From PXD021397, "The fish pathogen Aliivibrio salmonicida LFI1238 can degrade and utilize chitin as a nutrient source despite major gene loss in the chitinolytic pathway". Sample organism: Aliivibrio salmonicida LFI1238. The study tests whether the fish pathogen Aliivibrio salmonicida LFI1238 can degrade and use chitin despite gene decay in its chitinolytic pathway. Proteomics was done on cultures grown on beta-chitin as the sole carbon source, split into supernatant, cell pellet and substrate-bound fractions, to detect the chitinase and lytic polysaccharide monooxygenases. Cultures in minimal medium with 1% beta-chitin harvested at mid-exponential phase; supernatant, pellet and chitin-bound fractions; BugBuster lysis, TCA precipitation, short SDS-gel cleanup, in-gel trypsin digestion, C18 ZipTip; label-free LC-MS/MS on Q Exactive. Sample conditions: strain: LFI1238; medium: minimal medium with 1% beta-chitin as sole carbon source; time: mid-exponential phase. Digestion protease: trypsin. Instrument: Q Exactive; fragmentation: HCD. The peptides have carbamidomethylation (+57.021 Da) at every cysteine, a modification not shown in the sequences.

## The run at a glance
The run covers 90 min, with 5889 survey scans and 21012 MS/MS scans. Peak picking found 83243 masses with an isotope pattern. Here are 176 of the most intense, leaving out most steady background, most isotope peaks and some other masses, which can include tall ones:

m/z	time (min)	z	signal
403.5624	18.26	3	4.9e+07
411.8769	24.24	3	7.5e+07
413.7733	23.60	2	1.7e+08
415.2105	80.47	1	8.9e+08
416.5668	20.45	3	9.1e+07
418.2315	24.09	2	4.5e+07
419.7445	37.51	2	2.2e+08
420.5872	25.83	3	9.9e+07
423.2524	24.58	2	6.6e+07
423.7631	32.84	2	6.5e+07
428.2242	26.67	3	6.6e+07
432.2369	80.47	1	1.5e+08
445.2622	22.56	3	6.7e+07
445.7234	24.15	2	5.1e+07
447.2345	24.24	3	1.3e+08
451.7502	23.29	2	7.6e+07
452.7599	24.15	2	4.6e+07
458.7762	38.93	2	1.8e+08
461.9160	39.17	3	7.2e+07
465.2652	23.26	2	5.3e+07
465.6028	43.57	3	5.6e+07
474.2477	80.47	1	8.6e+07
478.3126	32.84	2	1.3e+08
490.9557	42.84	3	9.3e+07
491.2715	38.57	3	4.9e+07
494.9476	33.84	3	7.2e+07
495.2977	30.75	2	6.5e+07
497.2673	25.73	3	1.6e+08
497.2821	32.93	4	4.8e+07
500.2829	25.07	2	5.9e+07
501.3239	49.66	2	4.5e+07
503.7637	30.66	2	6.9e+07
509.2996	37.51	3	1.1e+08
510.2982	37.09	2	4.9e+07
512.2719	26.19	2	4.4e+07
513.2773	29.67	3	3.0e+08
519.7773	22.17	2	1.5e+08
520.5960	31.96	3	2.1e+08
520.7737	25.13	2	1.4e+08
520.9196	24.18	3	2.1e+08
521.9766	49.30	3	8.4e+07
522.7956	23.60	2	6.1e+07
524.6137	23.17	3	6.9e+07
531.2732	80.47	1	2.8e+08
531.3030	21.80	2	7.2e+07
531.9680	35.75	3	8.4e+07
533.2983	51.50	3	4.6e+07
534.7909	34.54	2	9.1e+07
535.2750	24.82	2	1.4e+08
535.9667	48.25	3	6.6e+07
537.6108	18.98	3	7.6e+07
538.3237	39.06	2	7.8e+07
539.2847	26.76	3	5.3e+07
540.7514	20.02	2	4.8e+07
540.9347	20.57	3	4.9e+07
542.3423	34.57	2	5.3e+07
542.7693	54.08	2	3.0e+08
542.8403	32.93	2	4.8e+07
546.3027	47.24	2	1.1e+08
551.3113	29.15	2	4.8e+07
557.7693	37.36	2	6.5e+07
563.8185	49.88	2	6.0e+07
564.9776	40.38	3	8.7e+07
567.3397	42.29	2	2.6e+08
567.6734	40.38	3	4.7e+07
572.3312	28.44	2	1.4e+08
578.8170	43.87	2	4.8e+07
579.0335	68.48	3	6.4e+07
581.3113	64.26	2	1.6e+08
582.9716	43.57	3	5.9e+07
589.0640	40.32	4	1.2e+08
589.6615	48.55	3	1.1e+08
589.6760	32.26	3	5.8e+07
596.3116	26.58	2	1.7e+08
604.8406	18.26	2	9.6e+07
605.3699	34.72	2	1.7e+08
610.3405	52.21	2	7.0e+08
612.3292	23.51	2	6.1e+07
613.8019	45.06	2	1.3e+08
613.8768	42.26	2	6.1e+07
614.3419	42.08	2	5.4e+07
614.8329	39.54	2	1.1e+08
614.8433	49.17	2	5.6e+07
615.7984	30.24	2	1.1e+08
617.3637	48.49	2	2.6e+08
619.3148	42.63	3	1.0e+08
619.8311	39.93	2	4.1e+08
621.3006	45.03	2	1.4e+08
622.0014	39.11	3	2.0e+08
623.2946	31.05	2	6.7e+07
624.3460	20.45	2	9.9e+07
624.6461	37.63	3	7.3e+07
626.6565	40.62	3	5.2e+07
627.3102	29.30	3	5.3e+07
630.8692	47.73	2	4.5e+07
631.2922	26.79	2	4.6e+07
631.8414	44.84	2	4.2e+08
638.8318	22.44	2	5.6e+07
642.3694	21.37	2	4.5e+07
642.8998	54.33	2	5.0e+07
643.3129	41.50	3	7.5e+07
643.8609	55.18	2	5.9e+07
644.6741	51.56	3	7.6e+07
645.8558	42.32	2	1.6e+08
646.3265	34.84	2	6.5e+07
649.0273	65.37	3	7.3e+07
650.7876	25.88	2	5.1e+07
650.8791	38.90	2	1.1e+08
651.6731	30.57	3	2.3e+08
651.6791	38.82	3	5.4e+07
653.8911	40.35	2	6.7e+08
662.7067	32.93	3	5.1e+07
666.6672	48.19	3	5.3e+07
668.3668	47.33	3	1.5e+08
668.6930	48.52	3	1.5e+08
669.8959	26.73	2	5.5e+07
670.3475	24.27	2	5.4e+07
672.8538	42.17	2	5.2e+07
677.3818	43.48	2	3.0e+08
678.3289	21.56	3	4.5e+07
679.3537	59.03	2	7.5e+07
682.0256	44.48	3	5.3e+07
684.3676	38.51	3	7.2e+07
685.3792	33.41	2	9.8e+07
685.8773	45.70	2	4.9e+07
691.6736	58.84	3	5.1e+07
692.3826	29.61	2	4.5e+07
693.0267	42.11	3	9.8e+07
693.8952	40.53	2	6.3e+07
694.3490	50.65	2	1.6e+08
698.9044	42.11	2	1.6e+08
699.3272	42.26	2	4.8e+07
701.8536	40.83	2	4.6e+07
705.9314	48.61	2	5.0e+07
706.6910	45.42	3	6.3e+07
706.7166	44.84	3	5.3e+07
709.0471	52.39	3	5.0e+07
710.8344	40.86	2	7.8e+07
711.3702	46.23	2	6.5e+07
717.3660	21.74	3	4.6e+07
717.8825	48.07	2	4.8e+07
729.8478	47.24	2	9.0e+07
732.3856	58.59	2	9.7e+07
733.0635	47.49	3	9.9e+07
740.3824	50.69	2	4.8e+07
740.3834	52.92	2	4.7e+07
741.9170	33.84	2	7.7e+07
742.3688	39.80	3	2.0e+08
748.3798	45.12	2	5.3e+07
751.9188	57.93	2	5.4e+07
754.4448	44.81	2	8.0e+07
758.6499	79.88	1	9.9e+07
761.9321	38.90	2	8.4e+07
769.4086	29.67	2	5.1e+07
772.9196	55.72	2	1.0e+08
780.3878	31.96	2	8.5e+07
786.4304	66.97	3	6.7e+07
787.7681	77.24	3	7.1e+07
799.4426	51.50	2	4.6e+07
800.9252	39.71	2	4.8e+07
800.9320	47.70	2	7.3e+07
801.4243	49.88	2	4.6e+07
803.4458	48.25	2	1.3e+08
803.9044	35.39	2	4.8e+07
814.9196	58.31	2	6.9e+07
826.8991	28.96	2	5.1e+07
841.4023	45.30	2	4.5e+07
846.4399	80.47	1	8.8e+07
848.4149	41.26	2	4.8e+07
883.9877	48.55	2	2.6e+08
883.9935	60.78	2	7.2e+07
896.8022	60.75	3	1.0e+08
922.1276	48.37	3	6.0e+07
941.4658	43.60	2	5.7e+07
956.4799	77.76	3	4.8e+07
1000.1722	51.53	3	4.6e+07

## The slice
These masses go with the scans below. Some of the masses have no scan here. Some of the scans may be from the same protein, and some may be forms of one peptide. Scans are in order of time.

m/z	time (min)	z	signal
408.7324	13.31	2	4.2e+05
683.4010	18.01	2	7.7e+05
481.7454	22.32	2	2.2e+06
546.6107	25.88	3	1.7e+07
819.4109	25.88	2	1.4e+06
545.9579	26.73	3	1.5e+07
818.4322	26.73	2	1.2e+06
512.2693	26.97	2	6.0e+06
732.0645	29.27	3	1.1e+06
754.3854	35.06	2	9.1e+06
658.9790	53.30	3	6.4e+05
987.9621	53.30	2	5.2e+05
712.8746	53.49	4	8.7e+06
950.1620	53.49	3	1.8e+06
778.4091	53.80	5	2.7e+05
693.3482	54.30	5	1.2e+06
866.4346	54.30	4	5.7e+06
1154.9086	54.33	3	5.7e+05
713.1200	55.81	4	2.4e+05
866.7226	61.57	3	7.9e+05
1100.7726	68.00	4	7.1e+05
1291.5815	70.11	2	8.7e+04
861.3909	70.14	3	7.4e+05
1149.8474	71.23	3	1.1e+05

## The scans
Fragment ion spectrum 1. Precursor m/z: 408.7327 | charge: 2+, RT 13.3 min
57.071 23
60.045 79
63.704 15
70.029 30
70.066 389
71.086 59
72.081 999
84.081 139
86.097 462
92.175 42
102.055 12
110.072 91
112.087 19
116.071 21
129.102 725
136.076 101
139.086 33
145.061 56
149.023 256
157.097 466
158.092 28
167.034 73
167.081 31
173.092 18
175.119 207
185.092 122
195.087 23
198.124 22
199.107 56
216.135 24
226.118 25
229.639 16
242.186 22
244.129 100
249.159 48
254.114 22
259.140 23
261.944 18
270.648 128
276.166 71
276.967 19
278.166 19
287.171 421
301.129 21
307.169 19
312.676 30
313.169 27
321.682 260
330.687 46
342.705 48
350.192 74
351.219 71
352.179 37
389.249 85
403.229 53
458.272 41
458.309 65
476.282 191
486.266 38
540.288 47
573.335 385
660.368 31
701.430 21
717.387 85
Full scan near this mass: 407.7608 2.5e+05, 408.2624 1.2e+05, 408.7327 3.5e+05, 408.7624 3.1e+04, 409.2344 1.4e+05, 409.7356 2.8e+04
Plausible peptides:
1) VGSPSITR | confident, 99%
Interpreted peaks: [(60.05, "imm. S"), (70.07, "imm. P"), (72.08, "imm. V"), (86.10, "imm. L/I"), (112.09, "imm. R-17"), (129.10, "a2"), (139.09, "b2-18"), (145.06, "int GS"), (157.10, "b2"), (158.09, "y1-17"), (167.08, "int SP-18"), (175.12, "y1"), (185.09, "int SP"), (216.14, "a3"), (226.12, "b3-18"), (229.64, "y4-18^2"), (244.13, "b3"), (259.14, "y2-17"), (276.17, "y2"), (278.17, "y5-18^2"), (287.17, "y5^2"), (321.68, "y6-18^2"), (330.69, "y6^2"), (350.19, "y7-18^2"), (389.25, "y3"), (458.27, "y4-18"), (476.28, "y4"), (573.34, "y5"), (660.37, "y6"), (717.39, "y7")]

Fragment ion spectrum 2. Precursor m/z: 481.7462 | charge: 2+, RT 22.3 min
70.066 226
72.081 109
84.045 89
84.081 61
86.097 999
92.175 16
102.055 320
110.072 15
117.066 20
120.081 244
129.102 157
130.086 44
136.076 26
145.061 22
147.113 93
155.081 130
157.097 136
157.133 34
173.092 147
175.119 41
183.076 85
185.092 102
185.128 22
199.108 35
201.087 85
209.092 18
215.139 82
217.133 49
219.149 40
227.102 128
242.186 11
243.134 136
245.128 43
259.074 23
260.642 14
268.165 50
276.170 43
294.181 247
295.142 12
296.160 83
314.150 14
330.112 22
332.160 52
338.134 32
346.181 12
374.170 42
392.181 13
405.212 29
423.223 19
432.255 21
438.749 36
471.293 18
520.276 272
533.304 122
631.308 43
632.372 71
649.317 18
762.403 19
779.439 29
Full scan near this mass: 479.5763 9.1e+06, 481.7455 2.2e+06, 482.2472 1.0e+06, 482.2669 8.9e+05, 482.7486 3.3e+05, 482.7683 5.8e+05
Plausible peptides:
1) EALEPEFK | confident, 99%
Interpreted peaks: [(70.07, "imm. P"), (84.05, "imm. E-18"), (84.08, "imm. K-17"), (86.10, "imm. L/I"), (102.06, "a1"), (120.08, "imm. F"), (129.10, "y1-18"), (130.09, "y1-17"), (147.11, "y1"), (157.13, "int AL-28"), (173.09, "a2"), (183.08, "b2-18"), (185.13, "int AL"), (199.11, "int EP-28"), (201.09, "b2"), (209.09, "int EP-18"), (215.14, "int LE-28"), (227.10, "int EP"), (243.13, "int LE"), (260.64, "y4^2"), (276.17, "y2-18"), (294.18, "y2"), (296.16, "b3-18"), (374.17, "int PEF"), (405.21, "y3-18"), (423.22, "y3"), (520.28, "y4"), (631.31, "y5-18"), (649.32, "y5"), (762.40, "y6")]
Looks chimeric with: SPFVTSGIR (2+, m/z 482.27): y1 175.12, b2 185.09, b3 332.16, y4 432.26, y5 533.30, y6 632.37, y7 779.44

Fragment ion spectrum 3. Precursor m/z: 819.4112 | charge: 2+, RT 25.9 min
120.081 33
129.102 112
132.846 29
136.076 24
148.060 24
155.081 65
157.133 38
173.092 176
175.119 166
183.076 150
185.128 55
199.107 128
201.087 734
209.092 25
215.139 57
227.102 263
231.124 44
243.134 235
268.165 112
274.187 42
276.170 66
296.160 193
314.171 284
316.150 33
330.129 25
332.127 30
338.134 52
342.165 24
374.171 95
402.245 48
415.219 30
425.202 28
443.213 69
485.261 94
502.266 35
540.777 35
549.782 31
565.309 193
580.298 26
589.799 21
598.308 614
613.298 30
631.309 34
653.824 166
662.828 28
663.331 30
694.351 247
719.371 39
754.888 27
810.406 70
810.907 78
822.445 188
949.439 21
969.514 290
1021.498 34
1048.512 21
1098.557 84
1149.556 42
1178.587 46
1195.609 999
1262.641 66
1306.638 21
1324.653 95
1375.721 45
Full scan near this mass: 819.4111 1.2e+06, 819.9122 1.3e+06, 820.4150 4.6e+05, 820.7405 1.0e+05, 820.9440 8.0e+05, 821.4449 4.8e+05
Relative to scan 2, the neutral mass is about 675.33 Da heavier. Recurring here: scan 2's b2. Moved by the same mass, divided by the ion's charge: that scan's y1 to 822.45 (y6 here), y2 to 969.51 (y7 here), y3 to 1098.56 (y8 here), y4 to 1195.61 (y9 here), y4^2 to 598.31 (y9^2 here).
Plausible peptides:
1) EALEPEFKEYQVR | confident, 99%
Interpreted peaks: [(120.08, "imm. F"), (136.08, "imm. Y"), (157.13, "int AL-28"), (173.09, "a2"), (175.12, "y1"), (183.08, "b2-18"), (185.13, "int AL"), (199.11, "int EP-28"), (201.09, "b2"), (209.09, "int EP-18"), (215.14, "int LE-28"), (227.10, "int EP"), (243.13, "int LE"), (274.19, "y2"), (276.17, "int FK"), (296.16, "b3-18"), (314.17, "b3"), (374.17, "int PEF"), (402.25, "y3"), (415.22, "a4"), (425.20, "b4-18"), (443.21, "b4"), (485.26, "y7^2"), (502.27, "int PEFK"), (540.78, "y8-18^2"), (549.78, "y8^2"), (565.31, "y4"), (589.80, "y9-17^2"), (598.31, "y9^2"), (631.31, "int PEFKE"), (653.82, "y10-18^2"), (662.83, "y10^2"), (663.33, "y10^2 iso1"), (694.35, "y5"), (719.37, "y11^2"), (754.89, "y12^2"), (810.41, "parent-18^2"), (810.91, "parent-18^2 iso1"), (822.45, "y6"), (969.51, "y7"), (1098.56, "y8"), (1178.59, "y9-17"), (1195.61, "y9"), (1306.64, "y10-18"), (1324.65, "y10")]

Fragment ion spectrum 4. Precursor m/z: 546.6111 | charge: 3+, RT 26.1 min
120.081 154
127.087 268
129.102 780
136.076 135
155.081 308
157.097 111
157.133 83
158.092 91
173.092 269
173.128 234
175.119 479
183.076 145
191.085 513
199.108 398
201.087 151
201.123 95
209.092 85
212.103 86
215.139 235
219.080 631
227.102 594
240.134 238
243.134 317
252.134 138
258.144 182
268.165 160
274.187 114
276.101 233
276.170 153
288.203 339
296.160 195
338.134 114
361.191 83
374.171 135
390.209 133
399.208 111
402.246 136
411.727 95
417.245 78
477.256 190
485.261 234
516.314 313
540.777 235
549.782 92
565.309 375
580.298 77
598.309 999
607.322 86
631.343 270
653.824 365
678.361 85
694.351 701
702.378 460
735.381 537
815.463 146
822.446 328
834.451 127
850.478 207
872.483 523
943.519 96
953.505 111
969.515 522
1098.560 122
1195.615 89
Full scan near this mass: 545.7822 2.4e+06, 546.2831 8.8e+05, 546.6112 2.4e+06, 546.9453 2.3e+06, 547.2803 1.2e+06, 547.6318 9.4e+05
Same neutral mass as scan 3, at another charge and at about the same time. The peaks in common include scan 3's y5, y6, y7, y7^2, y8, y8^2, y9 and y9^2.
Plausible peptides:
1) EALEPEFKEYQVR | confident, 99%
Interpreted peaks: [(120.08, "imm. F"), (136.08, "imm. Y"), (158.09, "y1-17"), (173.09, "a2"), (175.12, "y1"), (183.08, "b2-18"), (201.09, "b2"), (274.19, "y2"), (296.16, "b3-18"), (374.17, "int PEF"), (402.25, "y3"), (411.73, "y6^2"), (485.26, "y7^2"), (540.78, "y8-18^2"), (549.78, "y8^2"), (565.31, "y4"), (598.31, "y9^2"), (653.82, "y10-18^2"), (694.35, "y5"), (822.45, "y6"), (969.52, "y7"), (1098.56, "y8"), (1195.62, "y9")]

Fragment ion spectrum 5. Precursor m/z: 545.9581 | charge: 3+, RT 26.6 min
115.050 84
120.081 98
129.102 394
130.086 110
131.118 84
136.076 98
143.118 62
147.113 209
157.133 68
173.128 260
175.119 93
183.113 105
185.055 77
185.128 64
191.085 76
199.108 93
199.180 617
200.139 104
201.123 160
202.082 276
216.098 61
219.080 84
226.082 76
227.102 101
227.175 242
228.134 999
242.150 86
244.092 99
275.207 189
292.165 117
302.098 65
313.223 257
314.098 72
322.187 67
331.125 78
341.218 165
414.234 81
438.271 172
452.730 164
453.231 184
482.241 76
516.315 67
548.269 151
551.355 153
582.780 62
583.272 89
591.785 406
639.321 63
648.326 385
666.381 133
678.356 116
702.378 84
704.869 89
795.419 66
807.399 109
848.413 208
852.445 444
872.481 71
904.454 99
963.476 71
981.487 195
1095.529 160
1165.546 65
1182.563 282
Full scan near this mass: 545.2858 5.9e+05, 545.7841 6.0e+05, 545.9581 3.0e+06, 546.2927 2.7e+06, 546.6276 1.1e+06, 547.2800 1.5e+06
Plausible peptides:
1) GGLILSNEGEDLYKK | confident, 99%
Interpreted peaks: [(115.05, "b2"), (129.10, "y1-18"), (130.09, "y1-17"), (136.08, "imm. Y"), (147.11, "y1"), (173.13, "int LS-28"), (183.11, "int LS-18"), (199.18, "int LI-28"), (200.14, "a3"), (201.12, "int LS"), (202.08, "int SN"), (216.10, "int NE-28"), (226.08, "int NE-18"), (227.18, "int LI"), (228.13, "b3"), (244.09, "int NE"), (275.21, "y2"), (292.17, "int YK"), (302.10, "int GED"), (313.22, "a4"), (331.13, "int SNE"), (341.22, "b4"), (438.27, "y3"), (482.24, "y8-18^2"), (548.27, "y9^2"), (551.36, "y4"), (582.78, "y10-18^2"), (583.27, "y10-17^2"), (591.79, "y10^2"), (639.32, "y11-18^2"), (648.33, "y11^2"), (666.38, "y5"), (704.87, "y12^2"), (795.42, "y6"), (852.45, "y7"), (963.48, "y8-18"), (981.49, "y8"), (1095.53, "y9"), (1165.55, "y10-17"), (1182.56, "y10")]

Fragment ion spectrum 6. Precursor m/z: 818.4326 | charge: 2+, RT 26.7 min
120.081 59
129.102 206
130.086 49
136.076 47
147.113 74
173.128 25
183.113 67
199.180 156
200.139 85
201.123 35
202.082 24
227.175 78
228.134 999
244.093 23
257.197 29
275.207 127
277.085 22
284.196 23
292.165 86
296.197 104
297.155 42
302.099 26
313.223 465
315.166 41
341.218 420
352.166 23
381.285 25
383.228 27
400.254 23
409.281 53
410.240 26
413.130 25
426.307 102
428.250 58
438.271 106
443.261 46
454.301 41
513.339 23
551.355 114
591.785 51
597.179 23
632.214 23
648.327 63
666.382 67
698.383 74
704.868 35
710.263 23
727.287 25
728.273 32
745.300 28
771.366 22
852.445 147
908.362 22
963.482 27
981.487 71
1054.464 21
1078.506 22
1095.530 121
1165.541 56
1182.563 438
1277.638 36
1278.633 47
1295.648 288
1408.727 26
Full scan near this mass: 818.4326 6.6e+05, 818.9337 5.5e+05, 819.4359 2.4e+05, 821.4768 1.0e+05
The same neutral mass as scan 5, in a different charge state and at about the same time. Recurring here: that scan's y5, y7, y8, y9, y10, y10^2, y11^2 and y12^2.
Plausible peptides:
1) GGLILSNEGEDLYKK | confident, 99%
Interpreted peaks: [(129.10, "y1-18"), (130.09, "y1-17"), (136.08, "imm. Y"), (147.11, "y1"), (173.13, "int LS-28"), (183.11, "int LS-18"), (199.18, "int LI-28"), (200.14, "a3"), (201.12, "int LS"), (202.08, "int SN"), (227.18, "int LI"), (228.13, "b3"), (244.09, "int NE"), (257.20, "y2-18"), (275.21, "y2"), (284.20, "int GLI"), (292.17, "int YK"), (297.16, "int LSN-18"), (302.10, "int GED"), (313.22, "a4"), (315.17, "int LSN"), (341.22, "b4"), (426.31, "a5"), (428.25, "int ILSN"), (438.27, "y3"), (454.30, "b5"), (551.36, "y4"), (591.79, "y10^2"), (648.33, "y11^2"), (666.38, "y5"), (704.87, "y12^2"), (852.45, "y7"), (963.48, "y8-18"), (981.49, "y8"), (1078.51, "y9-17"), (1095.53, "y9"), (1165.54, "y10-17"), (1182.56, "y10"), (1277.64, "y11-18"), (1278.63, "y11-18 iso1"), (1295.65, "y11"), (1408.73, "y12")]

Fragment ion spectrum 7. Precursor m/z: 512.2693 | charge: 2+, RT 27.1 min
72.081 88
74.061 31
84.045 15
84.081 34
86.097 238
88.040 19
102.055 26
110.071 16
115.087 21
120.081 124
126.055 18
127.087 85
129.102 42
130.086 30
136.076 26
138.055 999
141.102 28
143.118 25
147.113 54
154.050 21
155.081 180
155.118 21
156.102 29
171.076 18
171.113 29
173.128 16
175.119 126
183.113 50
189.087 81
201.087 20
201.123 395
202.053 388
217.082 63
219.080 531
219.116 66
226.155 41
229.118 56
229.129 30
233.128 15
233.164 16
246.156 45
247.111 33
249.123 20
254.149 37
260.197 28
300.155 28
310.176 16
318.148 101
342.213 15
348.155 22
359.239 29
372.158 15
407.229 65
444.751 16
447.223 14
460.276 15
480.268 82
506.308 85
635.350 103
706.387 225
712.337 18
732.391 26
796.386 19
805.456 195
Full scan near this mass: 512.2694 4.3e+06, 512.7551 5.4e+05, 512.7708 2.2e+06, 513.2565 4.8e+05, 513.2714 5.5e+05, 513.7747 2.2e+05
Plausible peptides:
1) AM(+15.99)VAEFLAR | confident, 99%
Interpreted peaks: [(72.08, "imm. V"), (84.05, "imm. E-18"), (86.10, "imm. L/I"), (102.06, "imm. E"), (120.08, "imm. F"), (155.08, "b2-64"), (175.12, "y1"), (219.08, "b2"), (229.13, "y2-17"), (246.16, "y2"), (254.15, "b3-64"), (300.16, "int VAE"), (318.15, "b3"), (342.21, "y3-17"), (348.16, "int AEF"), (359.24, "y3"), (447.22, "int VAEF"), (480.27, "parent-64^2"), (506.31, "y4"), (635.35, "y5"), (706.39, "y6"), (805.46, "y7")]

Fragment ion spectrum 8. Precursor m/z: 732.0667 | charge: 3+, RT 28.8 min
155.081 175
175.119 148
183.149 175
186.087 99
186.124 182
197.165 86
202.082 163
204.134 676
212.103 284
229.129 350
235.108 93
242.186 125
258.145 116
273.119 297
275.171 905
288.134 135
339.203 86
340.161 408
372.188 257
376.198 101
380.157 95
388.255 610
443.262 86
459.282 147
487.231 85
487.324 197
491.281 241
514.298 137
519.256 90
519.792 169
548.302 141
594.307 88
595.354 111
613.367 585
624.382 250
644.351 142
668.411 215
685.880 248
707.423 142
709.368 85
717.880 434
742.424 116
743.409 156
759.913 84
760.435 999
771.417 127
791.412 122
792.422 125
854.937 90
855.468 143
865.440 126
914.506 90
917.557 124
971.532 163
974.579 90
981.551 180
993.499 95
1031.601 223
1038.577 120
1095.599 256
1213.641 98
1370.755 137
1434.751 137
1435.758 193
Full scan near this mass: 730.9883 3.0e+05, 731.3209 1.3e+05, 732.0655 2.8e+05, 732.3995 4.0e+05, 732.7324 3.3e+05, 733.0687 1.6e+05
Plausible peptides:
1) KLNSAVFPGGQGGPLM(+15.99)HVIAGK | confident, 99%
Interpreted peaks: [(155.08, "int PG"), (186.09, "int GQ"), (186.12, "y2-18"), (202.08, "int NS"), (204.13, "y2"), (212.10, "int PGG"), (242.19, "b2"), (258.15, "y3-17"), (273.12, "int NSA"), (275.17, "y3"), (339.20, "b3-17"), (340.16, "int PGGQ"), (372.19, "int NSAV"), (388.26, "y4"), (443.26, "b4"), (459.28, "y9-64^2"), (487.32, "y5"), (491.28, "y9^2"), (514.30, "b5"), (519.79, "y10^2"), (548.30, "y11^2"), (594.31, "int PLM(+15.99)HV"), (595.35, "b6-18"), (613.37, "b6"), (624.38, "y6"), (685.88, "y15-64^2"), (707.42, "y7-64"), (709.37, "y15-17^2"), (717.88, "y15^2"), (742.42, "b7-18"), (743.41, "b7-17"), (760.44, "b7"), (771.42, "y7"), (791.41, "y16^2"), (914.51, "b9"), (917.56, "y9-64"), (971.53, "b10"), (974.58, "y10-64"), (981.55, "y9"), (1031.60, "y11-64"), (1038.58, "y10"), (1095.60, "y11"), (1213.64, "b13"), (1370.76, "y15-64"), (1434.75, "y15"), (1435.76, "y15 iso1")]

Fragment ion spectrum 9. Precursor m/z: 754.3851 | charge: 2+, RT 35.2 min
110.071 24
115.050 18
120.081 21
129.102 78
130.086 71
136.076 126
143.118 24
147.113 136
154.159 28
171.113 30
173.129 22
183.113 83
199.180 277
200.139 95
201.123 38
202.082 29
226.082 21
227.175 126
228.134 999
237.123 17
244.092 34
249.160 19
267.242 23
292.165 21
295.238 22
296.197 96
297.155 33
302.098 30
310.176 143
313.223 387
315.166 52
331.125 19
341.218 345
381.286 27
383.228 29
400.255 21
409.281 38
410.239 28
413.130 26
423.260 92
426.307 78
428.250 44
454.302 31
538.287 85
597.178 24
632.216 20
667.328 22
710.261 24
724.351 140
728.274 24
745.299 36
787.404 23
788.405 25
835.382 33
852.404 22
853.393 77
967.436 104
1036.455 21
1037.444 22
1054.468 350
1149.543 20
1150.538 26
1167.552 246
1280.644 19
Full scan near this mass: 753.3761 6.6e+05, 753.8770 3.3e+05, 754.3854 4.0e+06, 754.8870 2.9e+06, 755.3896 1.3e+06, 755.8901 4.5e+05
Relative to scan 6, the neutral mass is about 128.10 Da lighter. Shared peaks include scan 6's b3, b4, b5 and y1. Moved by the same mass: that scan's y3 to 310.18 (y2 here), y4 to 423.26 (y3 here), y5 to 538.29 (y4 here), y7 to 724.35 (y6 here), y8 to 853.39 (y7 here).
Plausible peptides:
1) GGLILSNEGEDLYK | confident, 99%
Interpreted peaks: [(115.05, "b2"), (129.10, "y1-18"), (130.09, "y1-17"), (136.08, "imm. Y"), (143.12, "int GL-28"), (147.11, "y1"), (171.11, "int GL"), (173.13, "int LS-28"), (183.11, "int LS-18"), (199.18, "int LI-28"), (200.14, "a3"), (201.12, "int LS"), (202.08, "int SN"), (226.08, "int NE-18"), (227.18, "int LI"), (228.13, "b3"), (244.09, "int NE"), (292.17, "y2-18"), (297.16, "int LSN-18"), (302.10, "int GED"), (310.18, "y2"), (313.22, "a4"), (315.17, "int LSN"), (331.13, "int SNE"), (341.22, "b4"), (423.26, "y3"), (426.31, "a5"), (428.25, "int ILSN"), (454.30, "b5"), (538.29, "y4"), (667.33, "y5"), (724.35, "y6"), (835.38, "y7-18"), (853.39, "y7"), (967.44, "y8"), (1036.46, "y9-18"), (1037.44, "y9-17"), (1054.47, "y9"), (1149.54, "y10-18"), (1150.54, "y10-18 iso1"), (1167.55, "y10"), (1280.64, "y11")]

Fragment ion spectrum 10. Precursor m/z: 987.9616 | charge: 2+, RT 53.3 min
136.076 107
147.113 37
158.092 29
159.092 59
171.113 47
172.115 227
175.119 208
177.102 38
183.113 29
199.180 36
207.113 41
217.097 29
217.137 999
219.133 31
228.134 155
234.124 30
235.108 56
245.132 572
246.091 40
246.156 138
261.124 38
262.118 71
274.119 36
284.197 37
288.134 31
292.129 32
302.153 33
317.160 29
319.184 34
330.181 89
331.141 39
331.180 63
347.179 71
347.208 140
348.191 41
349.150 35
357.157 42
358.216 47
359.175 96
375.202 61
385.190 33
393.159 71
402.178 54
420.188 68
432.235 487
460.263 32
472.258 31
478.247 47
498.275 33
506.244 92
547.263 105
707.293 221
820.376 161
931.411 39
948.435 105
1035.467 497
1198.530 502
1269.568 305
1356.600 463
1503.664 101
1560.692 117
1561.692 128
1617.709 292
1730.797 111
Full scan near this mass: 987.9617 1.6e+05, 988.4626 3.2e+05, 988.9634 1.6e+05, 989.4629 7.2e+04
Plausible peptides:
1) MIIGGFSAYSQICDWAR | confident, 99%
Interpreted peaks: [(136.08, "imm. Y"), (158.09, "y1-17"), (159.09, "imm. W"), (171.11, "int IG"), (175.12, "y1"), (207.11, "int FS-28"), (217.10, "int FS-18"), (217.14, "a2"), (228.13, "int IGG"), (235.11, "int FS"), (245.13, "b2"), (246.16, "y2"), (262.12, "int GGF"), (274.12, "int GFS-18"), (284.20, "int IIG"), (292.13, "int GFS"), (349.15, "int GGFS"), (358.22, "b3"), (375.20, "int IGGF"), (402.18, "int QIC"), (432.24, "y3"), (472.26, "b5"), (547.26, "y4"), (707.29, "y5"), (820.38, "y6"), (931.41, "y7-17"), (948.44, "y7"), (1035.47, "y8"), (1198.53, "y9"), (1269.57, "y10"), (1356.60, "y11"), (1503.66, "y12"), (1560.69, "y13"), (1561.69, "y13 iso1"), (1617.71, "y14"), (1730.80, "y15")]

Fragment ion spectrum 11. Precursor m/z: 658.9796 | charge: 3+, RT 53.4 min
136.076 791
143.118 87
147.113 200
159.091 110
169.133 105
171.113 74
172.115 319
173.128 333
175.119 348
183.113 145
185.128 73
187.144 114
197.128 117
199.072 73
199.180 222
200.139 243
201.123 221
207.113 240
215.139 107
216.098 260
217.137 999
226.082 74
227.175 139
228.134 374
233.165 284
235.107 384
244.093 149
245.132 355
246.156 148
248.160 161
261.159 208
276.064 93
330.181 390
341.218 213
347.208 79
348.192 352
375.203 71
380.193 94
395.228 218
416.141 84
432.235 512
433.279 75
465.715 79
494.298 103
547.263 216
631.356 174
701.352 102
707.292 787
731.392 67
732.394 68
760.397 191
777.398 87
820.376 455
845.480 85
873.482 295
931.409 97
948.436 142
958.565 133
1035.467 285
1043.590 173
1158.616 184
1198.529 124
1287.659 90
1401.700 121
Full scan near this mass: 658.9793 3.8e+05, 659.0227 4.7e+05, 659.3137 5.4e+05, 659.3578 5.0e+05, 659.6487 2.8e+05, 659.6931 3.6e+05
The same neutral mass as scan 10, in a different charge state and at about the same time. Recurring here: that scan's y2, y3, y4, y5, y6, y7, y8 and y9.
Plausible peptides:
1) MIIGGFSAYSQICDWAR | confident, 99%
Interpreted peaks: [(136.08, "imm. Y"), (143.12, "int IG-28"), (159.09, "imm. W"), (171.11, "int IG"), (175.12, "y1"), (199.18, "int II-28"), (207.11, "int FS-28"), (216.10, "int SQ"), (217.14, "a2"), (227.18, "int II"), (228.13, "int IGG"), (235.11, "int FS"), (245.13, "b2"), (246.16, "y2"), (276.06, "int CD"), (341.22, "int IIGG"), (375.20, "int IGGF"), (432.24, "y3"), (465.72, "y7-18^2"), (547.26, "y4"), (707.29, "y5"), (777.40, "b8"), (820.38, "y6"), (931.41, "y7-17"), (948.44, "y7"), (1035.47, "y8"), (1198.53, "y9")]
Looks chimeric with: ISFLINEDGIIEHVFTK (3+, m/z 659.02): y1 147.11, b2 201.12, y2 248.16, b3 348.19, y3 395.23, y4 494.30, y5 631.36, y6 760.40, y7 873.48, y9 1043.59, y10 1158.62, y11 1287.66, y12 1401.70

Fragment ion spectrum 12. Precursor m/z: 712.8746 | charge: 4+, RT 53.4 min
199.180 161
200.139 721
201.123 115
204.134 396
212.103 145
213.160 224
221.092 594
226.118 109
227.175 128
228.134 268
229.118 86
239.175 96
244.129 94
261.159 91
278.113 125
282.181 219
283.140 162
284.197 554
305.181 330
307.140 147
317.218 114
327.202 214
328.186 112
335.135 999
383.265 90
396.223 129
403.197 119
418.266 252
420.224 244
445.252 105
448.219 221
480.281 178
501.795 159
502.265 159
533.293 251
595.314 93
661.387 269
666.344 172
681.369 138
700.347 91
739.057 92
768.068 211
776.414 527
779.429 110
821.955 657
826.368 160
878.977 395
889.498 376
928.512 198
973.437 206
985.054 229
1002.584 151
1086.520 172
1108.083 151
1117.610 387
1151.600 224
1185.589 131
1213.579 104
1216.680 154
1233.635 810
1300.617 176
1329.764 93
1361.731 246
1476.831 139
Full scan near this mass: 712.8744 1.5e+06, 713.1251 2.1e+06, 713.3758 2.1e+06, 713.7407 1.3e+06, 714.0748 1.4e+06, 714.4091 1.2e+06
Plausible peptides:
1) GYNIVSGSTENHLFLVDLIDKDITGK | confident, 99%
Interpreted peaks: [(199.18, "int LI-28"), (200.14, "int NI-28"), (201.12, "y4-17^2"), (204.13, "y2"), (213.16, "int IV"), (221.09, "b2"), (227.18, "int LI"), (228.13, "int NI"), (229.12, "int DL"), (244.13, "int DK"), (261.16, "int LF"), (278.11, "int YN"), (305.18, "y3"), (307.14, "a3"), (327.20, "int NIV"), (328.19, "int LVD"), (335.14, "b3"), (418.27, "y4"), (420.22, "a4"), (445.25, "y8^2"), (448.22, "b4"), (501.80, "y9^2"), (533.29, "y5"), (661.39, "y6"), (739.06, "y20^3"), (768.07, "y21^3"), (776.41, "y7"), (889.50, "y8"), (1002.58, "y9"), (1108.08, "y20^2"), (1117.61, "y10"), (1151.60, "y21^2"), (1216.68, "y11"), (1329.76, "y12"), (1476.83, "y13")]
Looks chimeric with: AVLVNPAIKPDELLADYLGK (3+, m/z 713.74): b3 284.20, y3 317.22, b4 383.27, y4 480.28, y6 666.34, y7 779.43, y11 1233.64, y12 1361.73

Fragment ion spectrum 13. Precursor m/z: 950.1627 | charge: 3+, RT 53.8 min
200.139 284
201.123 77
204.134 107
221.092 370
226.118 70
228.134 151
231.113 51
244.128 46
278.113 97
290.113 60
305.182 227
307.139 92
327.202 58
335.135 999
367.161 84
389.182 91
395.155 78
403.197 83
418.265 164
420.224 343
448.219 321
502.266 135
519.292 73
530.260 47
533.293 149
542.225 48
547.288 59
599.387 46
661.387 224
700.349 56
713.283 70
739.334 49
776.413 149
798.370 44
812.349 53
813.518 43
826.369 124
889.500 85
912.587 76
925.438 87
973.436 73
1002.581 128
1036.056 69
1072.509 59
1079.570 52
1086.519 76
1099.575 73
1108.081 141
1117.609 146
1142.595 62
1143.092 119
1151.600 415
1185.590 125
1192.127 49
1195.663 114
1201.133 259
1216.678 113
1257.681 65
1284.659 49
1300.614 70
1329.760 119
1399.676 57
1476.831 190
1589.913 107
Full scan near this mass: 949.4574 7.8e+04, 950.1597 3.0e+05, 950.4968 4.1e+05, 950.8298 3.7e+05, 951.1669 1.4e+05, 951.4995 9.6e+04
Same neutral mass as scan 12, at another charge and at about the same time. The peaks in common include that scan's y8, y9, y10, y11, y12, y13, y20^2 and y21^2.
Plausible peptides:
1) GYNIVSGSTENHLFLVDLIDKDITGK | confident, 99%
Interpreted peaks: [(200.14, "int NI-28"), (201.12, "y4-17^2"), (204.13, "y2"), (221.09, "b2"), (228.13, "int NI"), (244.13, "int DK"), (278.11, "int YN"), (305.18, "y3"), (307.14, "a3"), (327.20, "int NIV"), (335.14, "b3"), (418.27, "y4"), (420.22, "a4"), (448.22, "b4"), (519.29, "a5"), (530.26, "b5-17"), (533.29, "y5"), (547.29, "b5"), (661.39, "y6"), (776.41, "y7"), (889.50, "y8"), (1002.58, "y9"), (1036.06, "y18^2"), (1079.57, "y19^2"), (1099.58, "y20-17^2"), (1108.08, "y20^2"), (1117.61, "y10"), (1142.60, "y21-18^2"), (1143.09, "y21-17^2"), (1151.60, "y21^2"), (1192.13, "y22-18^2"), (1201.13, "y22^2"), (1216.68, "y11"), (1257.68, "y23^2"), (1329.76, "y12"), (1476.83, "y13"), (1589.91, "y14")]

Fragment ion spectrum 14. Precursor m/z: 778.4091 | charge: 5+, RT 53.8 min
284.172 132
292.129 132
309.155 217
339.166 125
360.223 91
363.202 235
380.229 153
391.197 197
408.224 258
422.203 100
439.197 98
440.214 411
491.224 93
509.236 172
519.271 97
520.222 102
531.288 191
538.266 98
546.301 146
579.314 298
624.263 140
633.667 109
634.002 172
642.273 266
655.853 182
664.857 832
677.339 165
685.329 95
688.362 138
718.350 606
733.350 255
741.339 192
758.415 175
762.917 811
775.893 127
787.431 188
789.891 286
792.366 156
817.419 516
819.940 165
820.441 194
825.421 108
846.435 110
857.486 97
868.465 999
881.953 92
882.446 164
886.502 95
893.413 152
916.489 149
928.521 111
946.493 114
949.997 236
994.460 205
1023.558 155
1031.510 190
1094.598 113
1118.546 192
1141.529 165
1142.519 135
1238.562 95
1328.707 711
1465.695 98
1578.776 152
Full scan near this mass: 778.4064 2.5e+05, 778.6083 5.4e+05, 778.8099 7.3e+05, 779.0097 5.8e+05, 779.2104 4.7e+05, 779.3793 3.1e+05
Plausible peptides:
1) VGAYFFVDMAHVAGLIAAGVYPNPVPHAHVVTTTTHK | confident, 99%
Interpreted peaks: [(284.17, "y2"), (292.13, "int GAY"), (309.16, "int PNP"), (363.20, "a4"), (391.20, "b4"), (408.22, "int PNPV"), (439.20, "int GAYF"), (509.24, "int FFVD"), (538.27, "b5"), (579.31, "y16^3"), (633.67, "y17^3"), (634.00, "y17^3 iso1"), (655.85, "y12-18^2"), (664.86, "y12^2"), (685.33, "b6"), (688.36, "y6"), (733.35, "b14^2"), (762.92, "y14^2"), (787.43, "y7"), (789.89, "b15^2"), (819.94, "y15^2"), (820.44, "y15^2 iso1"), (846.44, "b16^2"), (868.47, "y16^2"), (881.95, "b17^2"), (886.50, "y8"), (950.00, "y17^2"), (1023.56, "y9"), (1094.60, "y10"), (1238.56, "b11"), (1328.71, "y12"), (1465.70, "b14"), (1578.78, "b15")]
Looks chimeric with: VVIFSAGTGNPFFTTDSAACLR (3+, m/z 777.72): y4 519.27, y6 677.34, y7 792.37, y8 893.41, b10 946.49, y9 994.46, y10 1141.53

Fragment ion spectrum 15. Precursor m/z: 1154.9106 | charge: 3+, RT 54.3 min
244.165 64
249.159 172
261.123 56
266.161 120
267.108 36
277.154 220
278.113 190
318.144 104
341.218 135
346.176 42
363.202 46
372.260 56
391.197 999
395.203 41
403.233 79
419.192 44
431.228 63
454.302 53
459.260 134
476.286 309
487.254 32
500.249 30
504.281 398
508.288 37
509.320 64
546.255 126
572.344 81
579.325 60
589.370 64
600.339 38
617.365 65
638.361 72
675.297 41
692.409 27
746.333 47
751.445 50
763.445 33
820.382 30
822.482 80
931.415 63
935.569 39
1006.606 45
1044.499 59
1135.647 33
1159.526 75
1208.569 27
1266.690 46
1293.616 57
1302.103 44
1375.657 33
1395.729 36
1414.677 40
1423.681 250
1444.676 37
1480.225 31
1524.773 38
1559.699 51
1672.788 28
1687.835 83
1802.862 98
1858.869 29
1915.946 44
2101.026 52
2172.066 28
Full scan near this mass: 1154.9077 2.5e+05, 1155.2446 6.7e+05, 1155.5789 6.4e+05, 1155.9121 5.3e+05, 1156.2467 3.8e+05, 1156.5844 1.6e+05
Plausible peptides:
1) LYNIIPYGIDEAGQIDYEEMEALAIEHKPK | confident, 99%
Interpreted peaks: [(244.17, "y2"), (249.16, "a2"), (261.12, "int PY"), (266.16, "int HK"), (267.11, "int EH"), (277.15, "b2"), (278.11, "int YN"), (318.14, "int PYG"), (341.22, "int NII"), (363.20, "a3"), (372.26, "y3"), (391.20, "b3"), (395.20, "int EHK"), (403.23, "y7-17^2"), (431.23, "int IPYG"), (476.29, "a4"), (487.25, "b4-17"), (504.28, "b4"), (508.29, "int IEHK"), (509.32, "y4"), (546.26, "int PYGID"), (589.37, "a5"), (600.34, "b5-17"), (617.37, "b5"), (638.36, "y5"), (675.30, "int PYGIDE"), (751.45, "y6"), (822.48, "y7"), (935.57, "y8"), (1006.61, "y9"), (1135.65, "y10"), (1208.57, "y21^2"), (1266.69, "y11"), (1293.62, "y23^2"), (1395.73, "y12"), (1414.68, "y25-18^2"), (1423.68, "y25^2"), (1480.23, "y26^2"), (1524.77, "y13"), (1687.84, "y14"), (1802.86, "y15"), (1915.95, "y16"), (2101.03, "y18"), (2172.07, "y19")]

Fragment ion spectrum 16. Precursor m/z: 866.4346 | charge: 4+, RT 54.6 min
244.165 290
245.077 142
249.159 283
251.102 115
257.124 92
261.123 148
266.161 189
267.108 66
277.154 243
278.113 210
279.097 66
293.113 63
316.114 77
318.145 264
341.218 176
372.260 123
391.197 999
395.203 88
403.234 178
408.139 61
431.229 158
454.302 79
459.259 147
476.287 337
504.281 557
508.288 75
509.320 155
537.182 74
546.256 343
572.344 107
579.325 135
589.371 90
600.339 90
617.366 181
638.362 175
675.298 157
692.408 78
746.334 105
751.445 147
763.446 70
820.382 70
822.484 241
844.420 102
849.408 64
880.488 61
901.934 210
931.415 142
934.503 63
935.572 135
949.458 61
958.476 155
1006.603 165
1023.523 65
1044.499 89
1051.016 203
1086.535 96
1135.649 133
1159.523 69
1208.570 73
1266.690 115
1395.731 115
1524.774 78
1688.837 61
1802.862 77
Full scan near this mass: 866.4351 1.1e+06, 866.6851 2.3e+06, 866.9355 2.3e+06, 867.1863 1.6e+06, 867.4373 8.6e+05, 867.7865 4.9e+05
Same neutral mass as scan 15, in a different charge state and at about the same time. The peaks in common include scan 15's y8, y9, y10, y11, y12, y13, y15 and y21^2.
Plausible peptides:
1) LYNIIPYGIDEAGQIDYEEMEALAIEHKPK | confident, 99%
Interpreted peaks: [(244.17, "y2"), (245.08, "int DE"), (249.16, "a2"), (251.10, "int DY-28"), (257.12, "int AGQ"), (261.12, "int PY"), (266.16, "int HK"), (267.11, "int EH"), (277.15, "b2"), (278.11, "int YN"), (279.10, "int DY"), (293.11, "int YE"), (316.11, "int DEA"), (318.15, "int PYG"), (341.22, "int NII"), (372.26, "y3"), (391.20, "b3"), (395.20, "int EHK"), (403.23, "y7-17^2"), (408.14, "int DYE"), (431.23, "int IPYG"), (476.29, "a4"), (504.28, "b4"), (508.29, "int IEHK"), (509.32, "y4"), (537.18, "int DYEE"), (546.26, "int PYGID"), (589.37, "a5"), (600.34, "b5-17"), (617.37, "b5"), (638.36, "y5"), (675.30, "int PYGIDE"), (751.45, "y6"), (822.48, "y7"), (844.42, "y14^2"), (901.93, "y15^2"), (934.50, "b8"), (935.57, "y8"), (949.46, "y25^3"), (958.48, "y16^2"), (1006.60, "y9"), (1051.02, "y18^2"), (1086.54, "y19^2"), (1135.65, "y10"), (1208.57, "y21^2"), (1266.69, "y11"), (1395.73, "y12"), (1524.77, "y13"), (1802.86, "y15")]

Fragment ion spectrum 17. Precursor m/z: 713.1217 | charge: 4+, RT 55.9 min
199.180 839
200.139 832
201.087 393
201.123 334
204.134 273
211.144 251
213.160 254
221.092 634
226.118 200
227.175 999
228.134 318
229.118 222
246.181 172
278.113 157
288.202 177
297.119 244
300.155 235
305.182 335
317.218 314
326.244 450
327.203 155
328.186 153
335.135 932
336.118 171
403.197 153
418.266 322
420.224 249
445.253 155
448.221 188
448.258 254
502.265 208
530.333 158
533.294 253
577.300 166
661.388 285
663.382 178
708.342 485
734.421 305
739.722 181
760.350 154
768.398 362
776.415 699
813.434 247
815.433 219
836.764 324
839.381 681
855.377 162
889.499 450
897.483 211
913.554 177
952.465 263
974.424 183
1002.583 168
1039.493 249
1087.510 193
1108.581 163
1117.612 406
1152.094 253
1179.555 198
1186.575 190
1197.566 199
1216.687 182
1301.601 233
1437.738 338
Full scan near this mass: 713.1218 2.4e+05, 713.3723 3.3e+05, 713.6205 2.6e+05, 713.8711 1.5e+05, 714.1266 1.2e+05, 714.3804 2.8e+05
Relative to scan 12, this peptide measures about 0.99 Da heavier. Shared peaks include that scan's y5, y6, y7, y8, y8^2, y9, y10 and y11. Moved by the same mass, divided by the ion's charge: scan 12's y20^2 to 1108.58, y21^2 to 1152.09, y21^3 to 768.40.
Plausible peptides:
1) GYNIVSGSTEN(+0.98)HLFLVDLIDKDITGK | likely, 80%
2) GYNIVSGSTENHLFLVDLIDKDITGK as its M+1 isotope | unlikely, 5%
Either deamidation, or the instrument picked a heavier isotope.
Interpreted peaks, taking the likeliest candidate: [(201.12, "y4-17^2"), (204.13, "y2"), (221.09, "b2"), (305.18, "y3"), (327.20, "int NIV"), (328.19, "int LVD"), (335.14, "b3"), (418.27, "y4"), (420.22, "a4"), (445.25, "y8^2"), (448.22, "b4"), (533.29, "y5"), (661.39, "y6"), (768.40, "y21^3"), (776.42, "y7"), (889.50, "y8"), (1002.58, "y9"), (1108.58, "y20^2"), (1117.61, "y10"), (1152.09, "y21^2"), (1216.69, "y11")]

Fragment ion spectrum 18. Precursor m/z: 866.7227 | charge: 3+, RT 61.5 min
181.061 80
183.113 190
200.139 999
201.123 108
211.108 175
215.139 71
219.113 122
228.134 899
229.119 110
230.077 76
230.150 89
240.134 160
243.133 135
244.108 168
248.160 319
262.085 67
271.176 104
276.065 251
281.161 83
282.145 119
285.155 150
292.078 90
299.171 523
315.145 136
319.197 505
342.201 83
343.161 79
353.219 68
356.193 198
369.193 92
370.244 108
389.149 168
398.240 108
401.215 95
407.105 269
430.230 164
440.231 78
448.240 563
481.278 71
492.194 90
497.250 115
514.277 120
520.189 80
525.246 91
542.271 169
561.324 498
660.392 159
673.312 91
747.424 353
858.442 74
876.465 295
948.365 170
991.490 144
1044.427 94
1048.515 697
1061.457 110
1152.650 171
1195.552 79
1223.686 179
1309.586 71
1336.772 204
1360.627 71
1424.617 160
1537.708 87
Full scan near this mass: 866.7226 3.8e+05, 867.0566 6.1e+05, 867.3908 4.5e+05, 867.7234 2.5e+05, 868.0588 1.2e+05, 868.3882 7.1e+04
Plausible peptides:
1) NLAGWMCDILDNM(+15.99)GDESVIEATK | confident, 99%
Interpreted peaks: [(200.14, "a2"), (201.12, "int DI-28"), (211.11, "b2-17"), (215.14, "int IE-28"), (228.13, "b2"), (229.12, "int DI"), (230.08, "int DN"), (230.15, "y2-18"), (243.13, "int IE"), (244.11, "int GW"), (248.16, "y2"), (262.09, "int NM(+15.99)"), (271.18, "a3"), (276.07, "int CD"), (282.15, "b3-17"), (292.08, "int MC"), (299.17, "b3"), (315.15, "int AGW"), (319.20, "y3"), (342.20, "int DIL"), (343.16, "int LDN"), (356.19, "b4"), (389.15, "int CDI"), (407.11, "int MCD"), (430.23, "y4-18"), (448.24, "y4"), (514.28, "a5"), (520.19, "int MCDI"), (525.25, "b5-17"), (542.27, "b5"), (561.32, "y5"), (660.39, "y6"), (673.31, "b6"), (747.42, "y7"), (876.47, "y8"), (948.37, "b8"), (991.49, "y9"), (1044.43, "b9-17"), (1048.52, "y10"), (1061.46, "b9"), (1195.55, "y11"), (1309.59, "y12"), (1360.63, "y13-64"), (1424.62, "y13"), (1537.71, "y14")]
Looks chimeric with: LGGAVLASTETLTLLFK (2+, m/z 867.51): b5 398.24, y10 1152.65, y11 1223.69, y12 1336.77

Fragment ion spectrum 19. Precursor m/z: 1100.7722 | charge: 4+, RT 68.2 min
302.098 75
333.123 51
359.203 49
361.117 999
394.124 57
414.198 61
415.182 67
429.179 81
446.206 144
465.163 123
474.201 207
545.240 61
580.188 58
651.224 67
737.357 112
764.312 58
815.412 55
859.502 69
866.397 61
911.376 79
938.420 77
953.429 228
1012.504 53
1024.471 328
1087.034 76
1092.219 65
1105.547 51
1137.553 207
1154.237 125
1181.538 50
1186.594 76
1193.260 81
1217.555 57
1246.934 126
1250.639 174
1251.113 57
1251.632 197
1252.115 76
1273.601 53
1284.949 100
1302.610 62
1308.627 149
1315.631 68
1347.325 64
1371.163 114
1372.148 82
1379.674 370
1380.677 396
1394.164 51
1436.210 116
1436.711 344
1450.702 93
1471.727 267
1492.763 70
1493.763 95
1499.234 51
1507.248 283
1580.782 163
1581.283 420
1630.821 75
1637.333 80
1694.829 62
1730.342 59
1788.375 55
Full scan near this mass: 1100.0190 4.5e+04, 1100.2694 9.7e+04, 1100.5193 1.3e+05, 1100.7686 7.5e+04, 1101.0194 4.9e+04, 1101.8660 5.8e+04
Plausible peptides:
1) DMNIADYDADLFAAIQEETVRQEEHIELIASENYTSPR as its M+3 isotope | confident, 99%
Interpreted peaks: [(302.10, "int DAD"), (333.12, "a3"), (359.20, "y3"), (361.12, "b3"), (394.12, "int DYD"), (414.20, "int NIAD"), (415.18, "int DADL"), (446.21, "a4"), (465.16, "int ADYD"), (474.20, "b4"), (545.24, "b5"), (737.36, "y6"), (815.41, "y14^2"), (866.40, "y7"), (953.43, "y8"), (1024.47, "y9"), (1137.55, "y10"), (1186.59, "y20^2"), (1250.64, "y11"), (1251.11, "y21^2"), (1251.63, "y11 iso1"), (1284.95, "y33^3"), (1308.63, "y34^3"), (1315.63, "y22^2"), (1371.16, "y23-17^2"), (1379.67, "y12"), (1380.68, "y12 iso1"), (1436.21, "y24^2"), (1436.71, "y24^2 iso1"), (1471.73, "y25^2"), (1492.76, "y13"), (1493.76, "y13 iso1"), (1507.25, "y26^2"), (1580.78, "y27^2"), (1581.28, "y27^2 iso1"), (1637.33, "y28^2"), (1694.83, "y29^2"), (1730.34, "y30^2")]

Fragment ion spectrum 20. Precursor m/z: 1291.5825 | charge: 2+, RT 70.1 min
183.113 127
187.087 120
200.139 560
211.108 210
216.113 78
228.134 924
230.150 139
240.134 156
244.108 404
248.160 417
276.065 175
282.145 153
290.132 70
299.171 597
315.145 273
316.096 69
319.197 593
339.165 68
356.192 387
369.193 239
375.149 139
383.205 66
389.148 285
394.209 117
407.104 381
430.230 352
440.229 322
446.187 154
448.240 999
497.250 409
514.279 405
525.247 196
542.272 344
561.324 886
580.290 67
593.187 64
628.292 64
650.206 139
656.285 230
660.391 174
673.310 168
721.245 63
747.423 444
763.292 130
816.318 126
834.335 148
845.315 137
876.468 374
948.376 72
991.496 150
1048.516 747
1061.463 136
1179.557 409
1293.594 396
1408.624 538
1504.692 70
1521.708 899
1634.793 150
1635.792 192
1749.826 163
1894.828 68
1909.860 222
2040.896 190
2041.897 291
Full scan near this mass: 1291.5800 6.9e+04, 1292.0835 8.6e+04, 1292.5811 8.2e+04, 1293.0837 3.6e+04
Compared with scan 18, the neutral mass is about 16.00 Da lighter. Shared peaks include scan 18's y3, y4, y5, y6, y7, y8, y9 and y10. Shifted by that mass: that scan's y11 to 1179.56, y12 to 1293.59, y13 to 1408.62, y14 to 1521.71.
Plausible peptides:
1) NLAGWMCDILDNMGDESVIEATK | confident, 99%
Interpreted peaks: [(200.14, "a2"), (211.11, "b2-17"), (216.11, "int GW-28"), (228.13, "b2"), (230.15, "y2-18"), (244.11, "int GW"), (248.16, "y2"), (276.07, "int CD"), (282.15, "b3-17"), (299.17, "b3"), (315.15, "int AGW"), (319.20, "y3"), (339.17, "b4-17"), (356.19, "b4"), (375.15, "int GWM"), (389.15, "int CDI"), (407.10, "int MCD"), (430.23, "y4-18"), (446.19, "int AGWM"), (448.24, "y4"), (514.28, "a5"), (525.25, "b5-17"), (542.27, "b5"), (561.32, "y5"), (593.19, "int WMCD"), (656.29, "b6-17"), (660.39, "y6"), (673.31, "b6"), (747.42, "y7"), (816.32, "b7-17"), (876.47, "y8"), (948.38, "b8"), (991.50, "y9"), (1048.52, "y10"), (1061.46, "b9"), (1179.56, "y11"), (1293.59, "y12"), (1408.62, "y13"), (1504.69, "y14-17"), (1521.71, "y14"), (1634.79, "y15"), (1635.79, "y15 iso1"), (1749.83, "y16"), (1909.86, "y17"), (2040.90, "y18"), (2041.90, "y18 iso1")]

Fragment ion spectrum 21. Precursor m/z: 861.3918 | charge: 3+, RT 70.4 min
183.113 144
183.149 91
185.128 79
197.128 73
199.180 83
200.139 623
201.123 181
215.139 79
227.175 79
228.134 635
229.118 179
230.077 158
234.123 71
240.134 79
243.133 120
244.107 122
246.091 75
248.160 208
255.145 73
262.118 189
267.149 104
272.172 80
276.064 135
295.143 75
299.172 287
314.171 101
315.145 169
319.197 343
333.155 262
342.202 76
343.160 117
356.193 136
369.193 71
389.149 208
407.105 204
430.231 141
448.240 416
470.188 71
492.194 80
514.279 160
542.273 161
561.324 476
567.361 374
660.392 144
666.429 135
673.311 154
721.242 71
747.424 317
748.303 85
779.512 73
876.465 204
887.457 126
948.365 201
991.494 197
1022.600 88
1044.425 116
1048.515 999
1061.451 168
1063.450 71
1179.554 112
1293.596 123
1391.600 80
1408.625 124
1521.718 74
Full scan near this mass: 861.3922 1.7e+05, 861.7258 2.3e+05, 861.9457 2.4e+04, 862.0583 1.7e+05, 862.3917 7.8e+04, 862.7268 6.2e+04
The same neutral mass as scan 20, in a different charge state and at about the same time. Shared peaks include that scan's y7, y8, y9, y10, y11, y12, y13 and y14.
Plausible peptides:
1) NLAGWMCDILDNMGDESVIEATK | confident, 99%
Interpreted peaks: [(185.13, "int LA"), (199.18, "int IL-28"), (200.14, "a2"), (201.12, "int DI-28"), (215.14, "int IE-28"), (227.18, "int IL"), (228.13, "b2"), (229.12, "int DI"), (230.08, "int DN"), (243.13, "int IE"), (244.11, "int GW"), (246.09, "int NM"), (248.16, "y2"), (276.06, "int CD"), (299.17, "b3"), (314.17, "int IEA"), (315.15, "int AGW"), (319.20, "y3"), (342.20, "int DIL"), (343.16, "int LDN"), (356.19, "b4"), (389.15, "int CDI"), (407.11, "int MCD"), (430.23, "y4-18"), (448.24, "y4"), (514.28, "a5"), (542.27, "b5"), (561.32, "y5"), (660.39, "y6"), (673.31, "b6"), (747.42, "y7"), (876.47, "y8"), (948.37, "b8"), (991.49, "y9"), (1044.43, "b9-17"), (1048.52, "y10"), (1061.45, "b9"), (1179.55, "y11"), (1293.60, "y12"), (1391.60, "y13-17"), (1408.63, "y13"), (1521.72, "y14")]

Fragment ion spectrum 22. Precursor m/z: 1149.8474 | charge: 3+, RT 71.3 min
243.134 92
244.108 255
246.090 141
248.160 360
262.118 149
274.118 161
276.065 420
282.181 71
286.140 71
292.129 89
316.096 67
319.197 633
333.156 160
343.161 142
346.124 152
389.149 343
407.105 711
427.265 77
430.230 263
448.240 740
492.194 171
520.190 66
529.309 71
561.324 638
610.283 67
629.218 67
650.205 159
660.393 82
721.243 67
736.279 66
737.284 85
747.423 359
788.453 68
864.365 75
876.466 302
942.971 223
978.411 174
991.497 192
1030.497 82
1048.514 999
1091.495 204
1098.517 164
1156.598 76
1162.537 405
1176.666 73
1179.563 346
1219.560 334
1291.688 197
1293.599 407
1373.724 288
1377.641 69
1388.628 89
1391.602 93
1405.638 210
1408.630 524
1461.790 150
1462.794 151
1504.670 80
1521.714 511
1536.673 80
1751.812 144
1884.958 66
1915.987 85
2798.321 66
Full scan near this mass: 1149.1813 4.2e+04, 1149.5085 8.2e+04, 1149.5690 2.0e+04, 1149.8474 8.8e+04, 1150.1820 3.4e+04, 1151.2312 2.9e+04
Plausible peptides:
1) GFSEEDAKNLAGWMCDILDNMGDESVIEATK as its M+2 isotope | confident, 99%
Interpreted peaks: [(243.13, "int IE"), (244.11, "int GW"), (246.09, "int NM"), (248.16, "y2"), (274.12, "b3-18"), (276.07, "int CD"), (292.13, "b3"), (319.20, "y3"), (343.16, "int LDN"), (346.12, "int SEE"), (389.15, "int CDI"), (407.11, "int MCD"), (427.27, "int AKNL"), (430.23, "y4-18"), (448.24, "y4"), (520.19, "int MCDI"), (561.32, "y5"), (610.28, "b12^2"), (660.39, "y6"), (736.28, "b7"), (737.28, "b7 iso1"), (747.42, "y7"), (864.37, "b8"), (876.47, "y8"), (978.41, "b9"), (991.50, "y9"), (1030.50, "y10-18"), (1048.51, "y10"), (1091.50, "b10"), (1162.54, "b11"), (1179.56, "y11"), (1219.56, "b12"), (1293.60, "y12"), (1377.64, "a13"), (1391.60, "y13-17"), (1405.64, "b13"), (1408.63, "y13"), (1504.67, "y14-17"), (1521.71, "y14"), (1536.67, "b14")]

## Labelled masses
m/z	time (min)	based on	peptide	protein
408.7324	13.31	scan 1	VGSPSITR	glyA
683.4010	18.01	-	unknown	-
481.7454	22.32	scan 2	EALEPEFK	glyA
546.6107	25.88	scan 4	EALEPEFKEYQVR	glyA
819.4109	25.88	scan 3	EALEPEFKEYQVR	glyA
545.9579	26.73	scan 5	GGLILSNEGEDLYKK	glyA
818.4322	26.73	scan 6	GGLILSNEGEDLYKK	glyA
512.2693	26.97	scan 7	AM(+15.99)VAEFLAR	glyA
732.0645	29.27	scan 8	KLNSAVFPGGQGGPLM(+15.99)HVIAGK	glyA
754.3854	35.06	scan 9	GGLILSNEGEDLYK	glyA
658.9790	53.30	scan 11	MIIGGFSAYSQICDWAR	glyA
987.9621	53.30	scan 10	MIIGGFSAYSQICDWAR	glyA
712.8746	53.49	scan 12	GYNIVSGSTENHLFLVDLIDKDITGK	glyA
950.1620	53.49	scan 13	GYNIVSGSTENHLFLVDLIDKDITGK	glyA
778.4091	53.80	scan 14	VGAYFFVDMAHVAGLIAAGVYPNPVPHAHVVTTTTHK	glyA
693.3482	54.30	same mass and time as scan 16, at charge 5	LYNIIPYGIDEAGQIDYEEMEALAIEHKPK	glyA
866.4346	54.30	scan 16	LYNIIPYGIDEAGQIDYEEMEALAIEHKPK	glyA
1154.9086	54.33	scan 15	LYNIIPYGIDEAGQIDYEEMEALAIEHKPK	glyA
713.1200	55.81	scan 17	GYNIVSGSTEN(+0.98)HLFLVDLIDKDITGK (uncertain)	glyA
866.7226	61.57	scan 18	NLAGWMCDILDNM(+15.99)GDESVIEATK	glyA
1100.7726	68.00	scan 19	DMNIADYDADLFAAIQEETVRQEEHIELIASENYTSPR as its M+3 isotope	glyA
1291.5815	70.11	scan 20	NLAGWMCDILDNMGDESVIEATK	glyA
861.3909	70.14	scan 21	NLAGWMCDILDNMGDESVIEATK	glyA
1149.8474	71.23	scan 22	GFSEEDAKNLAGWMCDILDNMGDESVIEATK as its M+2 isotope	glyA

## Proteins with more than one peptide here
- Scans 1, 2, 3, 4, 5, 6, 7, 8, 9, 10, 11, 12, 13, 14, 15, 16, 17, 18, 19, 20, 21 and 22: 14 peptides of Serine hydroxymethyltransferase (glyA, B6EHX0). These scans cover residues 5-42, 139-185, 193-229, 236-271, 277-289, 296-330, 363-370 and 372-402 of its 416 residues.